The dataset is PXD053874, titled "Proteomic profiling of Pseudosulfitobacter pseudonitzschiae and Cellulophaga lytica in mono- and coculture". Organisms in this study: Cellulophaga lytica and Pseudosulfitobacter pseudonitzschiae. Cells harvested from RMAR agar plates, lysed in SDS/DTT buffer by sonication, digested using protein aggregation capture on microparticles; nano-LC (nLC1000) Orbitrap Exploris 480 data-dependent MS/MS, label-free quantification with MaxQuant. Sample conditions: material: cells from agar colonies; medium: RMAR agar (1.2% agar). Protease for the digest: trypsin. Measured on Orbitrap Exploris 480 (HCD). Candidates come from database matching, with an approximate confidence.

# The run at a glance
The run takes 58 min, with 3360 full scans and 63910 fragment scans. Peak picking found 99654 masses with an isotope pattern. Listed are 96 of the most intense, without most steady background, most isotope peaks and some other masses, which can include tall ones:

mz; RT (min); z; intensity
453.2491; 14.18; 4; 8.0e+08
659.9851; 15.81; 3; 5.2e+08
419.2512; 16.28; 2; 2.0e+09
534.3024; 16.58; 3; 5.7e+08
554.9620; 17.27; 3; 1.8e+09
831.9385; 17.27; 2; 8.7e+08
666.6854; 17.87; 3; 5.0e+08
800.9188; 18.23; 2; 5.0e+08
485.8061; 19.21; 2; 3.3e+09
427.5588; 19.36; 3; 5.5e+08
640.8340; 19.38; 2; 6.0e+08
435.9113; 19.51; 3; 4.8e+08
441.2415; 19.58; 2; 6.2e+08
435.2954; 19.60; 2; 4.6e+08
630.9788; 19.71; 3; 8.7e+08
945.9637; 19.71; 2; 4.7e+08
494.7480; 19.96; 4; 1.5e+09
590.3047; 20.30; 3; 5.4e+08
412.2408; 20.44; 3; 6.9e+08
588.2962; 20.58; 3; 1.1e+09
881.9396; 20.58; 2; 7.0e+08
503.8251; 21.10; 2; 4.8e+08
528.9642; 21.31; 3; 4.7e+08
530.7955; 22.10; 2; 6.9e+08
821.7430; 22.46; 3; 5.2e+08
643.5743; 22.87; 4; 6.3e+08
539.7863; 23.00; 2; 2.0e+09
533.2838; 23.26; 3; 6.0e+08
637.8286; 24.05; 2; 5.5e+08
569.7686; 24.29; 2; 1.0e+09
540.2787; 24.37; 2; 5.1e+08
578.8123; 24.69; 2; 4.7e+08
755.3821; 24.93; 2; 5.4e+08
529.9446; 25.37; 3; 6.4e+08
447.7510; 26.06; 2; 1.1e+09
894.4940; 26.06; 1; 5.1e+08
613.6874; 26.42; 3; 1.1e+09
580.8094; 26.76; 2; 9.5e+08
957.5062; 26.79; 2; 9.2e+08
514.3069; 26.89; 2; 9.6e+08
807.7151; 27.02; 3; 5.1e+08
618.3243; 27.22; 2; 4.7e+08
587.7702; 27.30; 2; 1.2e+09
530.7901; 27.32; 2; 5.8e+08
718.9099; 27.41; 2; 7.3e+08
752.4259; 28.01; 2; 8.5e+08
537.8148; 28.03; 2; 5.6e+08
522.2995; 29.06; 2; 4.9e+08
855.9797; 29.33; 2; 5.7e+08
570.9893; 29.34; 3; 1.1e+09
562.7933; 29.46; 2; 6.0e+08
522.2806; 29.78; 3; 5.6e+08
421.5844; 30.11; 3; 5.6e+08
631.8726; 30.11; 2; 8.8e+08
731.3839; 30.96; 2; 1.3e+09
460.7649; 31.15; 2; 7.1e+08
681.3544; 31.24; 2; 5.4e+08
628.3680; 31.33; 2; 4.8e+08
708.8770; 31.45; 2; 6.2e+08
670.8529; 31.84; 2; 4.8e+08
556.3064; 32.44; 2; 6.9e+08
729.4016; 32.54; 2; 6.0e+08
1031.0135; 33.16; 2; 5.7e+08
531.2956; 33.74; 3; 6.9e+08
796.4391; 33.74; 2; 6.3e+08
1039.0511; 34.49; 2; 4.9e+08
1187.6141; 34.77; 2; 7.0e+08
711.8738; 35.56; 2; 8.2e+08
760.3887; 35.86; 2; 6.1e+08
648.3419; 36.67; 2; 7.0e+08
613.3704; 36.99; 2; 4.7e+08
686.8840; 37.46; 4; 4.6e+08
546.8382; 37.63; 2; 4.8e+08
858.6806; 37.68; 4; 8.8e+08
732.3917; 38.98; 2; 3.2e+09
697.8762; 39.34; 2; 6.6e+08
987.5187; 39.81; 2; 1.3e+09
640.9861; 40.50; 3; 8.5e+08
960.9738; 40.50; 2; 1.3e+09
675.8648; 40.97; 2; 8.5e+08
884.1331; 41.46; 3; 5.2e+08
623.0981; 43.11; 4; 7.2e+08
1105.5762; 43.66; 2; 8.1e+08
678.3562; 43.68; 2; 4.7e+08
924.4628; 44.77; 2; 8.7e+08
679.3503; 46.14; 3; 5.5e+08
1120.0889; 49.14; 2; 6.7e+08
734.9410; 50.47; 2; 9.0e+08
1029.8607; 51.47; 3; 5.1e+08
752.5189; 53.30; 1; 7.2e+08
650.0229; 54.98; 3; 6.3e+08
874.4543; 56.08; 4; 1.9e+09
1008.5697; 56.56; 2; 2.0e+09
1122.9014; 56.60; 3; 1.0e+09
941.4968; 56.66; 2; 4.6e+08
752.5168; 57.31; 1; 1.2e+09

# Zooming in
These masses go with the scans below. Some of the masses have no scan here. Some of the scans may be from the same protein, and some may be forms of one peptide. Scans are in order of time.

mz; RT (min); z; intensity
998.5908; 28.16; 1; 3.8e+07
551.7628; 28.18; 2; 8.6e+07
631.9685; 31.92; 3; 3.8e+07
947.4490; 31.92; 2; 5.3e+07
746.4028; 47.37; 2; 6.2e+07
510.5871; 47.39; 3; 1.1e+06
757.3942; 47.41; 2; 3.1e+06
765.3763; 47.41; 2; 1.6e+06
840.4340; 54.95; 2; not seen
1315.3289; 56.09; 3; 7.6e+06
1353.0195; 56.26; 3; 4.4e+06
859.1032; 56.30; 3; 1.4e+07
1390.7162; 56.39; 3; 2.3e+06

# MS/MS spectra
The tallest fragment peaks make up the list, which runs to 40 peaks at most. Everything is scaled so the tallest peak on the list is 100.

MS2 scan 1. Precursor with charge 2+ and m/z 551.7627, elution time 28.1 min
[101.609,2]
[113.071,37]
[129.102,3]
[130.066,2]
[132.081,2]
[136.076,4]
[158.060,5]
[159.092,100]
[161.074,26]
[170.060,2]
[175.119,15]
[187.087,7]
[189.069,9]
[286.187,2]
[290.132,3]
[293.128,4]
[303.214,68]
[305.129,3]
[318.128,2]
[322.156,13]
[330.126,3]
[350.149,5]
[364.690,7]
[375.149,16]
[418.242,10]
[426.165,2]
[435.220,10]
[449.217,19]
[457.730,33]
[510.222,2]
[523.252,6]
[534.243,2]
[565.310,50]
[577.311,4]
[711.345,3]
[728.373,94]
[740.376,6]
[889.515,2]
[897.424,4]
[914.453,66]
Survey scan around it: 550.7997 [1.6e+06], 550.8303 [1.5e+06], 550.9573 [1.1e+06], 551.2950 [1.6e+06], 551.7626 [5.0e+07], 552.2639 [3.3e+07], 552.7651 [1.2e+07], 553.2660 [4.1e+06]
Annotated peaks:
m/z 175.119: y1
m/z 303.214: y2
m/z 418.242: y3
m/z 565.310: y4
m/z 728.373: y5
m/z 364.690: y5++
m/z 914.453: y6
m/z 457.730: y6++
m/z 523.252: y7++
m/z 189.069: b2
m/z 375.149: b3
m/z 286.187: y2-NH3
m/z 711.345: y5-NH3
m/z 897.424: y6-NH3
m/z 449.217: y6-NH3++
m/z 161.074: a2
m/z 290.132: internal MW-CO
m/z 318.128: internal MW
m/z 322.156: internal WY-CO
m/z 350.149: internal WY
m/z 426.165: internal YFD
m/z 136.076: immonium Y
m/z 159.092: immonium W
Assignment: GMWYFDKR
Estimated confidence: 99%
Not ruled out: none found
Protein: Gliding motility associated protein GldN (Celly_0756, F0RCB1)

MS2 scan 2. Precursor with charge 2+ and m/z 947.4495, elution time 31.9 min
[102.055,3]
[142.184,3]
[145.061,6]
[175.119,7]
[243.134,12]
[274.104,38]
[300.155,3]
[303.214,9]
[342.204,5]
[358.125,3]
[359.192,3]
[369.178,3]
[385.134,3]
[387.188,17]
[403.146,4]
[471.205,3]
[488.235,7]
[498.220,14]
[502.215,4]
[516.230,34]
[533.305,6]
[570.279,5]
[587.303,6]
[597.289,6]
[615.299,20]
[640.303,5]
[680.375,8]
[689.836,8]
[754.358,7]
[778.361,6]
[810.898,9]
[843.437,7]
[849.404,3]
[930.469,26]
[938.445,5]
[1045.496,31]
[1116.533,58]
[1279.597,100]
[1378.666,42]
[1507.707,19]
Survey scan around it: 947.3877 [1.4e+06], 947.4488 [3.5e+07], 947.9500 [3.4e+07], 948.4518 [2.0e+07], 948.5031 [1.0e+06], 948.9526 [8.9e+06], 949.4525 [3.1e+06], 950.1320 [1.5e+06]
Annotated peaks:
m/z 175.119: y1
m/z 303.214: y2
m/z 533.305: y4
m/z 680.375: y5
m/z 843.437: y6
m/z 930.469: y7
m/z 1045.496: y8
m/z 1116.533: y9
m/z 1279.597: y10
m/z 640.303: y10++
m/z 1378.666: y11
m/z 689.836: y11++
m/z 1507.707: y12
m/z 754.358: y12++
m/z 810.898: y13++
m/z 145.061: b2
m/z 274.104: b3
m/z 387.188: b4
m/z 516.230: b5
m/z 615.299: b6
m/z 778.361: b7
m/z 849.404: b8
m/z 369.178: b4-H2O
m/z 498.220: b5-H2O
m/z 597.289: b6-H2O
m/z 359.192: a4
m/z 488.235: a5
m/z 587.303: a6
m/z 938.445: precursor-H2O++
m/z 243.134: internal EL
m/z 300.155: internal GEL
m/z 342.204: internal LEV
m/z 102.055: immonium E
Assignment: SGELEVYADSYFTEKR
Estimated confidence: 99%
Not ruled out: none found
Protein: Gliding motility associated protein GldN (Celly_0756, F0RCB1)

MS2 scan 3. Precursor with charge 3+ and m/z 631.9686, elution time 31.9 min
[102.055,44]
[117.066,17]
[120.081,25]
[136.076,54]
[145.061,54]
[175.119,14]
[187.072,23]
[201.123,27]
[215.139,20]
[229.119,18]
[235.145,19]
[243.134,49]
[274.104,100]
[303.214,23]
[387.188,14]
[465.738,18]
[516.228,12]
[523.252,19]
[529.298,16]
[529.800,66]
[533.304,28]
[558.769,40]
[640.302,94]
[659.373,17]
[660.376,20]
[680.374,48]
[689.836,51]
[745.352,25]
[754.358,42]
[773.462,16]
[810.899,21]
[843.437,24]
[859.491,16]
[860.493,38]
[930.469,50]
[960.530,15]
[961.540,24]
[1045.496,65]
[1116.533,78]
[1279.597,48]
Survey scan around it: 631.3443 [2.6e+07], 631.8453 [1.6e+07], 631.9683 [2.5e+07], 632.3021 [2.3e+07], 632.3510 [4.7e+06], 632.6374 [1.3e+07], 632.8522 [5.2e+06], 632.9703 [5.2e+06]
The same neutral mass as scan 2, in a different charge state and at about the same time. Recurring here: scan 2's y7, y8, y9, y10, y10++, y11++, y12++ and y13++.
Annotated peaks:
m/z 175.119: y1
m/z 303.214: y2
m/z 533.304: y4
m/z 680.374: y5
m/z 843.437: y6
m/z 930.469: y7
m/z 465.738: y7++
m/z 1045.496: y8
m/z 523.252: y8++
m/z 1116.533: y9
m/z 558.769: y9++
m/z 1279.597: y10
m/z 640.302: y10++
m/z 689.836: y11++
m/z 754.358: y12++
m/z 810.899: y13++
m/z 145.061: b2
m/z 274.104: b3
m/z 387.188: b4
m/z 516.228: b5
m/z 745.352: y12-H2O++
m/z 117.066: a2
m/z 187.072: internal GE
m/z 201.123: internal EV-CO
m/z 215.139: internal EL-CO
m/z 229.119: internal EV
m/z 243.134: internal EL
m/z 102.055: immonium E
m/z 120.081: immonium F
m/z 136.076: immonium Y
Assignment: SGELEVYADSYFTEKR
Estimated confidence: 99%
Not ruled out: none found
Protein: Gliding motility associated protein GldN (Celly_0756, F0RCB1)

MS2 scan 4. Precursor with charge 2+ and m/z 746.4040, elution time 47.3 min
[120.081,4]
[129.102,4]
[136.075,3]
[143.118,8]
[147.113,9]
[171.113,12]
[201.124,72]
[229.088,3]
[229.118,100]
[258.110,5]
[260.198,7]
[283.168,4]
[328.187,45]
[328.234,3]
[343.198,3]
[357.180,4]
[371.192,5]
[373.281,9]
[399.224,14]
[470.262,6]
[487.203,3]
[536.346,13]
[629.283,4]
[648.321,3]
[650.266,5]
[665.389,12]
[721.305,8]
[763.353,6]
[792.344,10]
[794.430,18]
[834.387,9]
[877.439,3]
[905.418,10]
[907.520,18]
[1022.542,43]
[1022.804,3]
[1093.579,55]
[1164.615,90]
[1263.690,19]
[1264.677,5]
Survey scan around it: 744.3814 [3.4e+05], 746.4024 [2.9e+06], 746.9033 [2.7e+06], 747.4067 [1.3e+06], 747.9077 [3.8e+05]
Annotated peaks:
m/z 147.113: y1
m/z 260.198: y2
m/z 373.281: y3
m/z 536.346: y4
m/z 665.389: y5
m/z 794.430: y6
m/z 907.520: y7
m/z 1022.542: y8
m/z 1093.579: y9
m/z 1164.615: y10
m/z 1263.690: y11
m/z 229.118: b2
m/z 328.187: b3
m/z 399.224: b4
m/z 470.262: b5
m/z 129.102: y1-H2O
m/z 201.124: a2
m/z 143.118: internal VA-CO
m/z 171.113: internal VA
m/z 258.110: internal AAD
m/z 357.180: internal VAAD
m/z 371.192: internal AADL
m/z 487.203: internal DLEE
m/z 136.075: immonium Y
Assignment: DLVAADLEEYLIK
Estimated confidence: 99%
Not ruled out: none found
Protein: Gliding motility associated protein GldN (Celly_0756, F0RCB1)

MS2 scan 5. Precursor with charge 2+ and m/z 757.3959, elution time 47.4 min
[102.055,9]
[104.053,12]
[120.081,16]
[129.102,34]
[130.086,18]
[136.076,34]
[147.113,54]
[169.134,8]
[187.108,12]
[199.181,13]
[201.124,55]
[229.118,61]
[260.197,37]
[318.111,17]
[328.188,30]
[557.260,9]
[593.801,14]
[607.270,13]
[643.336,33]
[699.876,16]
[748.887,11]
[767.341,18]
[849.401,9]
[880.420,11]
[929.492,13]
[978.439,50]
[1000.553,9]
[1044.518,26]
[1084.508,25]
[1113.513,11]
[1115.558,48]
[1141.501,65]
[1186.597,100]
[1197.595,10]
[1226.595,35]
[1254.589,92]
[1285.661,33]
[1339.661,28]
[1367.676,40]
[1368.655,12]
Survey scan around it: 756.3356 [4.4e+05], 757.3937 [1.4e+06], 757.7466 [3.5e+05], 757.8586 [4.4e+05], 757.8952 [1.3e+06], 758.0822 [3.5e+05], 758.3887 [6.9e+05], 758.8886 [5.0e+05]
Compared with scan 4, the neutral mass is about 21.98 Da heavier. Recurring here: that scan's b2, b3, y1 and y2. Moved by the same mass: scan 4's y7 to 929.492, y8 to 1044.518, y9 to 1115.558, y10 to 1186.597, y11 to 1285.661.
Annotated peaks:
m/z 147.113: y1
m/z 260.197: y2
m/z 929.492: y7
m/z 1044.518: y8
m/z 1115.558: y9
m/z 1186.597: y10
m/z 593.801: y10++
m/z 1285.661: y11
m/z 643.336: y11++
m/z 699.876: y12++
m/z 229.118: b2
m/z 328.188: b3
m/z 849.401: b8
m/z 978.439: b9
m/z 1141.501: b10
m/z 1254.589: b11
m/z 1367.676: b12
m/z 129.102: y1-H2O
m/z 130.086: y1-NH3
m/z 201.124: a2
m/z 1113.513: a10
m/z 1226.595: a11
m/z 748.887: precursor-NH3++
m/z 102.055: immonium E
m/z 136.076: immonium Y
Assignment: DLVAADLEEYLIK with a sodium ion in place of a proton (+21.982 Da); the site is not settled
Estimated confidence: 90%
Not ruled out: none found
Protein: Gliding motility associated protein GldN (Celly_0756, F0RCB1)

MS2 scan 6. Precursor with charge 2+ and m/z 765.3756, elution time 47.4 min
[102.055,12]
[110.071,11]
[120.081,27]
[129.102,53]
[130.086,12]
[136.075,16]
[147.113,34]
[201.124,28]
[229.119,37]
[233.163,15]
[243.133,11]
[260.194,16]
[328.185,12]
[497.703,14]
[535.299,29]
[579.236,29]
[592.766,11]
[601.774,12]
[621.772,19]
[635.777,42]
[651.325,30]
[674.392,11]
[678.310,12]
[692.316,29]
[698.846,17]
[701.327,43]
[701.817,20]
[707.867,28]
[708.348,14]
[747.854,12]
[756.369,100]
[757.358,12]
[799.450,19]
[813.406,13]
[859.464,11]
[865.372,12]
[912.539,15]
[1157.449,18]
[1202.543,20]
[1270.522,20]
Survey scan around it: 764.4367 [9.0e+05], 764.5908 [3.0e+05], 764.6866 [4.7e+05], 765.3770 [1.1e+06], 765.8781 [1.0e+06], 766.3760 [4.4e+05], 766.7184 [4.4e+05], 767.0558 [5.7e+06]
Relative to scan 4, this peptide measures about 37.94 Da heavier. The peaks in common include scan 4's b2, b3, y1 and y2. Shifted by that mass: scan 4's y10 to 1202.543.
Annotated peaks:
m/z 147.113: y1
m/z 260.194: y2
m/z 1202.543: y10
m/z 601.774: y10++
m/z 651.325: y11++
m/z 707.867: y12++
m/z 229.119: b2
m/z 328.185: b3
m/z 865.372: b8
m/z 1157.449: b10
m/z 129.102: y1-H2O
m/z 130.086: y1-NH3
m/z 698.846: y12-H2O++
m/z 201.124: a2
m/z 756.369: precursor-H2O++
m/z 243.133: internal LE
m/z 102.055: immonium E
m/z 136.075: immonium Y
Assignment: DLVAADLEEYLIK with a calcium ion in place of two protons (+37.947 Da) (unlocalised)
Estimated confidence: 90%
Not ruled out: none found
Protein: Gliding motility associated protein GldN (Celly_0756, F0RCB1)

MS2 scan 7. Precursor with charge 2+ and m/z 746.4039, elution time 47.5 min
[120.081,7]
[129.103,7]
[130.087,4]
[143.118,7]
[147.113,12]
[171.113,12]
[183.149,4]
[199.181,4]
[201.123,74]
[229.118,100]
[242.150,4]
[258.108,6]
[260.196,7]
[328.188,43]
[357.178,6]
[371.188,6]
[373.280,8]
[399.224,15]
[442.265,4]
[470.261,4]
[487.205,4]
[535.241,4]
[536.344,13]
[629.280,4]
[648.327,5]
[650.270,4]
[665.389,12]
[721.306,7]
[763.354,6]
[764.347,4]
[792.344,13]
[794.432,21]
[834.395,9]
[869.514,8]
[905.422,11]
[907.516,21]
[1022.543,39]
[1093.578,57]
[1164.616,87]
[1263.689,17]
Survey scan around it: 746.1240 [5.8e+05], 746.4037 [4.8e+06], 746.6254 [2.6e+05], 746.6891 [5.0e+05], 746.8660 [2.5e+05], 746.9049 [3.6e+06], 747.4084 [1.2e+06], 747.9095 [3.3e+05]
The same precursor as scan 4 and at about the same time. The peaks in common include that scan's y4, y5, y6, y7, y8, y9, y10 and y11.
Annotated peaks:
m/z 147.113: y1
m/z 260.196: y2
m/z 373.280: y3
m/z 536.344: y4
m/z 665.389: y5
m/z 794.432: y6
m/z 907.516: y7
m/z 1022.543: y8
m/z 1093.578: y9
m/z 1164.616: y10
m/z 1263.689: y11
m/z 229.118: b2
m/z 328.188: b3
m/z 399.224: b4
m/z 470.261: b5
m/z 129.103: y1-H2O
m/z 130.087: y1-NH3
m/z 201.123: a2
m/z 442.265: a5
m/z 143.118: internal VA-CO
m/z 171.113: internal VA
m/z 242.150: internal VAA
m/z 258.108: internal AAD
m/z 357.178: internal VAAD
m/z 487.205: internal DLEE
m/z 535.241: internal LEEY
Assignment: DLVAADLEEYLIK
Estimated confidence: 99%
Not ruled out: none found
Protein: Gliding motility associated protein GldN (Celly_0756, F0RCB1)

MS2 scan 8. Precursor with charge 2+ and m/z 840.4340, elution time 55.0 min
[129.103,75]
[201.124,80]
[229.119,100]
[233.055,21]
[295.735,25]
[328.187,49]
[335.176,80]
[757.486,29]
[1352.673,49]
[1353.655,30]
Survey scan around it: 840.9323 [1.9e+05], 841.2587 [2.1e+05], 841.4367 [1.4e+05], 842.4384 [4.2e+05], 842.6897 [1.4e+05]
Against scan 4, the neutral mass is about 188.06 Da heavier. Recurring here: that scan's b2 and b3. Moved by the same mass: scan 4's y1 to 335.176 (y3 here), y10 to 1352.673 (y12 here).
Annotated peaks:
m/z 335.176: y3
m/z 1352.673: y12
m/z 229.119: b2
m/z 328.187: b3
m/z 201.124: a2
Assignment: DLVAADLEEYLIKGM
Estimated confidence: 60%
Not ruled out: something else (40%)
Protein: Gliding motility associated protein GldN (Celly_0756, F0RCB1), if the peptide is right

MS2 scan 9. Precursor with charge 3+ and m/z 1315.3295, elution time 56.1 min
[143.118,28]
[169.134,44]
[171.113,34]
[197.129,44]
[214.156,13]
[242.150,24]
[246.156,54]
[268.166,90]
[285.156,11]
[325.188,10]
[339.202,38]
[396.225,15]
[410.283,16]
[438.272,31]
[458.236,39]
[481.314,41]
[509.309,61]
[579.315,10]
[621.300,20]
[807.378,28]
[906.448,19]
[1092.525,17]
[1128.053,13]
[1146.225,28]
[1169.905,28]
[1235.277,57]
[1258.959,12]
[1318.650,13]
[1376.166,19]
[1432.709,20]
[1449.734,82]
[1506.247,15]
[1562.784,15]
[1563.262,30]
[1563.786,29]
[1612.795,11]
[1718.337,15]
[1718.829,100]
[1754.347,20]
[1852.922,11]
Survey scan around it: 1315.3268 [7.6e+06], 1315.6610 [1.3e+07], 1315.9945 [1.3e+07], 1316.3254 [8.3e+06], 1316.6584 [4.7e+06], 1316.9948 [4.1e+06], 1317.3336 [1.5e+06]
Annotated peaks:
m/z 246.156: y2
m/z 458.236: y4
m/z 621.300: y5
m/z 807.378: y6
m/z 906.448: y7
m/z 1092.525: y8
m/z 1449.734: y11
m/z 1718.337: y29++
m/z 171.113: b2
m/z 242.150: b3
m/z 339.202: b4
m/z 438.272: b5
m/z 509.309: b6
m/z 1432.709: y11-NH3
m/z 143.118: a2
m/z 214.156: a3
m/z 481.314: a6
m/z 169.134: internal PV-CO
m/z 197.129: internal PV
m/z 268.166: internal APV
m/z 579.315: internal PVAPDV
Assignment: GIAPVAPDVNFIDDESVDIDGNKIPLFWVWYPDAR
Estimated confidence: 90%
Not ruled out: none found
Protein: Gliding motility associated protein GldN (Celly_0756, F0RCB1)

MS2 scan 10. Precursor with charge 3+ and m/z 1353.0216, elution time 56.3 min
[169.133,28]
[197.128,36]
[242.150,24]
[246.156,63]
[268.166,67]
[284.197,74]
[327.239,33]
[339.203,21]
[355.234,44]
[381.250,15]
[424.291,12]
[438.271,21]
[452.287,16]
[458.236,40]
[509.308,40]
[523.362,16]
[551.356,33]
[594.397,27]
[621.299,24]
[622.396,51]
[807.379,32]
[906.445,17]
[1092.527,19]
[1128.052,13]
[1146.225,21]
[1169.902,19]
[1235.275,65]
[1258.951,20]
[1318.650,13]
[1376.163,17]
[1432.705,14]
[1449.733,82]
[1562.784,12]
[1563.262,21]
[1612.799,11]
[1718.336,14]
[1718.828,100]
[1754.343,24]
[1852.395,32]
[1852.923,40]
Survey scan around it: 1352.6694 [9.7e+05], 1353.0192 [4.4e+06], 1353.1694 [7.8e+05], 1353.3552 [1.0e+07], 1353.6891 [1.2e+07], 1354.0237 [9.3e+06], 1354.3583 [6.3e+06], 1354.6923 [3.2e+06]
Relative to scan 9, this peptide measures about 113.08 Da heavier. Shared peaks include scan 9's y2, y4, y5, y6, y7, y8, y11 and y29++. Shifted by that mass: that scan's b2 to 284.197 (b3 here), b3 to 355.234 (b4 here), b4 to 452.287 (b5 here), b5 to 551.356 (b6 here), b6 to 622.396 (b7 here).
Annotated peaks:
m/z 246.156: y2
m/z 458.236: y4
m/z 621.299: y5
m/z 807.379: y6
m/z 906.445: y7
m/z 1092.527: y8
m/z 1449.733: y11
m/z 1718.336: y29++
m/z 284.197: b3
m/z 355.234: b4
m/z 452.287: b5
m/z 551.356: b6
m/z 622.396: b7
m/z 1852.923: b18
m/z 1432.705: y11-NH3
m/z 327.239: a4
m/z 424.291: a5
m/z 523.362: a6
m/z 594.397: a7
m/z 169.133: internal PV-CO
m/z 197.128: internal PV
m/z 242.150: internal GIA
m/z 268.166: internal APV
m/z 339.203: internal GIAP
m/z 381.250: internal IAPV
Assignment: LGIAPVAPDVNFIDDESVDIDGNKIPLFWVWYPDAR
Estimated confidence: 90%
Not ruled out: none found
Protein: Gliding motility associated protein GldN (Celly_0756, F0RCB1)

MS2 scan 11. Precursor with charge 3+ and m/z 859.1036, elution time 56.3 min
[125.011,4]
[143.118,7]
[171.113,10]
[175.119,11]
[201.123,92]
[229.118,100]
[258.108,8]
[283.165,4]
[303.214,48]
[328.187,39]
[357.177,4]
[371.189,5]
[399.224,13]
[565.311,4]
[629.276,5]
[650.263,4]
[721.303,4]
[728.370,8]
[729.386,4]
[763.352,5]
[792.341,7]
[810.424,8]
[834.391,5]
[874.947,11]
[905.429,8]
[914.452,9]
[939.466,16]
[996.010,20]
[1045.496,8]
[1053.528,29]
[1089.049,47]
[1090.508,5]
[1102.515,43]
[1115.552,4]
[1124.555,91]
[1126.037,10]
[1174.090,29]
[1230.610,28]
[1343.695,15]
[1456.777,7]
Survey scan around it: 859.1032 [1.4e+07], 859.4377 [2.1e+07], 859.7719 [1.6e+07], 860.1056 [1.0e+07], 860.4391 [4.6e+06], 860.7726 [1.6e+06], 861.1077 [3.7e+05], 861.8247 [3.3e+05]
Relative to scan 4, this peptide measures about 1083.50 Da heavier. Shared peaks include scan 4's b2, b3 and b4. Moved by the same mass: that scan's y1 to 1230.610 (y9 here), y2 to 1343.695 (y10 here), y3 to 1456.777 (y11 here).
Annotated peaks:
m/z 175.119: y1
m/z 303.214: y2
m/z 565.311: y4
m/z 728.370: y5
m/z 914.452: y6
m/z 1045.496: y7
m/z 1102.515: y8
m/z 1230.610: y9
m/z 1343.695: y10
m/z 1456.777: y11
m/z 810.424: y12++
m/z 874.947: y13++
m/z 939.466: y14++
m/z 996.010: y15++
m/z 1053.528: y16++
m/z 1089.049: y17++
m/z 1124.555: y18++
m/z 1174.090: y19++
m/z 229.118: b2
m/z 328.187: b3
m/z 399.224: b4
m/z 1115.552: y18-H2O++
m/z 201.123: a2
m/z 143.118: internal VA-CO
m/z 171.113: internal VA
m/z 258.108: internal AAD
m/z 357.177: internal VAAD
Assignment: DLVAADLEEYLIKGMWYFDKR
Estimated confidence: 99%
Not ruled out: none found
Protein: Gliding motility associated protein GldN (Celly_0756, F0RCB1)

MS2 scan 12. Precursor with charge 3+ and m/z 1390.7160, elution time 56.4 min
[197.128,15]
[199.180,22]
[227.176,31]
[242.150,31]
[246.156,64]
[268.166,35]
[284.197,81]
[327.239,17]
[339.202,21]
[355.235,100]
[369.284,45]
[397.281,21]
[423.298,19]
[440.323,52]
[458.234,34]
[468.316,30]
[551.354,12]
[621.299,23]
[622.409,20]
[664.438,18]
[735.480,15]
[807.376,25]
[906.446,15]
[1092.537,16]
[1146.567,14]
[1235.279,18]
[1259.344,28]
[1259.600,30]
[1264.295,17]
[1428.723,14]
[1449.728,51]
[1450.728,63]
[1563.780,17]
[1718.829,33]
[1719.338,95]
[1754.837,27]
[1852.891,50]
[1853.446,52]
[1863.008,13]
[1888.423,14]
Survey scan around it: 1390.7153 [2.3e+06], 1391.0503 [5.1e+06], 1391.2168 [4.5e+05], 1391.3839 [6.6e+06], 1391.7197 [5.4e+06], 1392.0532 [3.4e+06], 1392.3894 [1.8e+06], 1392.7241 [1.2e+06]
Against scan 10, this peptide measures about 113.08 Da heavier. Shared peaks include scan 10's y2, y4, y5, y6, y7, y8 and y11. Shifted by that mass: that scan's b3 to 397.281 (b4 here), b4 to 468.316 (b5 here), b6 to 664.438 (b7 here), b7 to 735.480 (b8 here).
Annotated peaks:
m/z 246.156: y2
m/z 458.234: y4
m/z 621.299: y5
m/z 807.376: y6
m/z 906.446: y7
m/z 1092.537: y8
m/z 1449.728: y11
m/z 227.176: b2
m/z 284.197: b3
m/z 397.281: b4
m/z 468.316: b5
m/z 664.438: b7
m/z 735.480: b8
m/z 199.180: a2
m/z 369.284: a4
m/z 440.323: a5
m/z 242.150: internal GIA
m/z 268.166: internal APV
m/z 339.202: internal GIAP
m/z 355.235: internal LGIA
m/z 1450.728: y11 isotope
Assignment: LLGIAPVAPDVNFIDDESVDIDGNKIPLFWVWYPDAR
Estimated confidence: 90%
Not ruled out: none found
Protein: Gliding motility associated protein GldN (Celly_0756, F0RCB1)

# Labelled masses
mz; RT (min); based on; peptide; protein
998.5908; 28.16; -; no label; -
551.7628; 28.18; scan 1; GMWYFDKR; Gliding motility associated protein GldN (F0RCB1)
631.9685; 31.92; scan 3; SGELEVYADSYFTEKR; Gliding motility associated protein GldN (F0RCB1)
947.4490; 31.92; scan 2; SGELEVYADSYFTEKR; Gliding motility associated protein GldN (F0RCB1)
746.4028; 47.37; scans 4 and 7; DLVAADLEEYLIK; Gliding motility associated protein GldN (F0RCB1)
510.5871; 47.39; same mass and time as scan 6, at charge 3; DLVAADLEEYLIK plus a calcium ion in place of two protons (+37.947 Da), site not determined; Gliding motility associated protein GldN (F0RCB1)
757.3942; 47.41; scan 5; DLVAADLEEYLIK with a sodium ion in place of a proton (+21.982 Da) (unlocalised); Gliding motility associated protein GldN (F0RCB1)
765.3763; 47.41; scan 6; DLVAADLEEYLIK and a calcium ion in place of two protons (+37.947 Da), position not fixed by the fragments; Gliding motility associated protein GldN (F0RCB1)
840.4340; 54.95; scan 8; DLVAADLEEYLIKGM (uncertain); Gliding motility associated protein GldN (F0RCB1), if the peptide is right
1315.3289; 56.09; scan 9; GIAPVAPDVNFIDDESVDIDGNKIPLFWVWYPDAR; Gliding motility associated protein GldN (F0RCB1)
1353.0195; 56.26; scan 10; LGIAPVAPDVNFIDDESVDIDGNKIPLFWVWYPDAR; Gliding motility associated protein GldN (F0RCB1)
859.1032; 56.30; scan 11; DLVAADLEEYLIKGMWYFDKR; Gliding motility associated protein GldN (F0RCB1)
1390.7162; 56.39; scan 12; LLGIAPVAPDVNFIDDESVDIDGNKIPLFWVWYPDAR; Gliding motility associated protein GldN (F0RCB1)

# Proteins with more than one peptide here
- Scans 1, 2, 3, 4, 5, 6, 7, 9, 10, 11 and 12: 7 peptides of Gliding motility associated protein GldN (Celly_0756, F0RCB1). These scans cover residues 107-122, 159-179 and 187-223 of its 300 residues. Scan 8 may belong here too.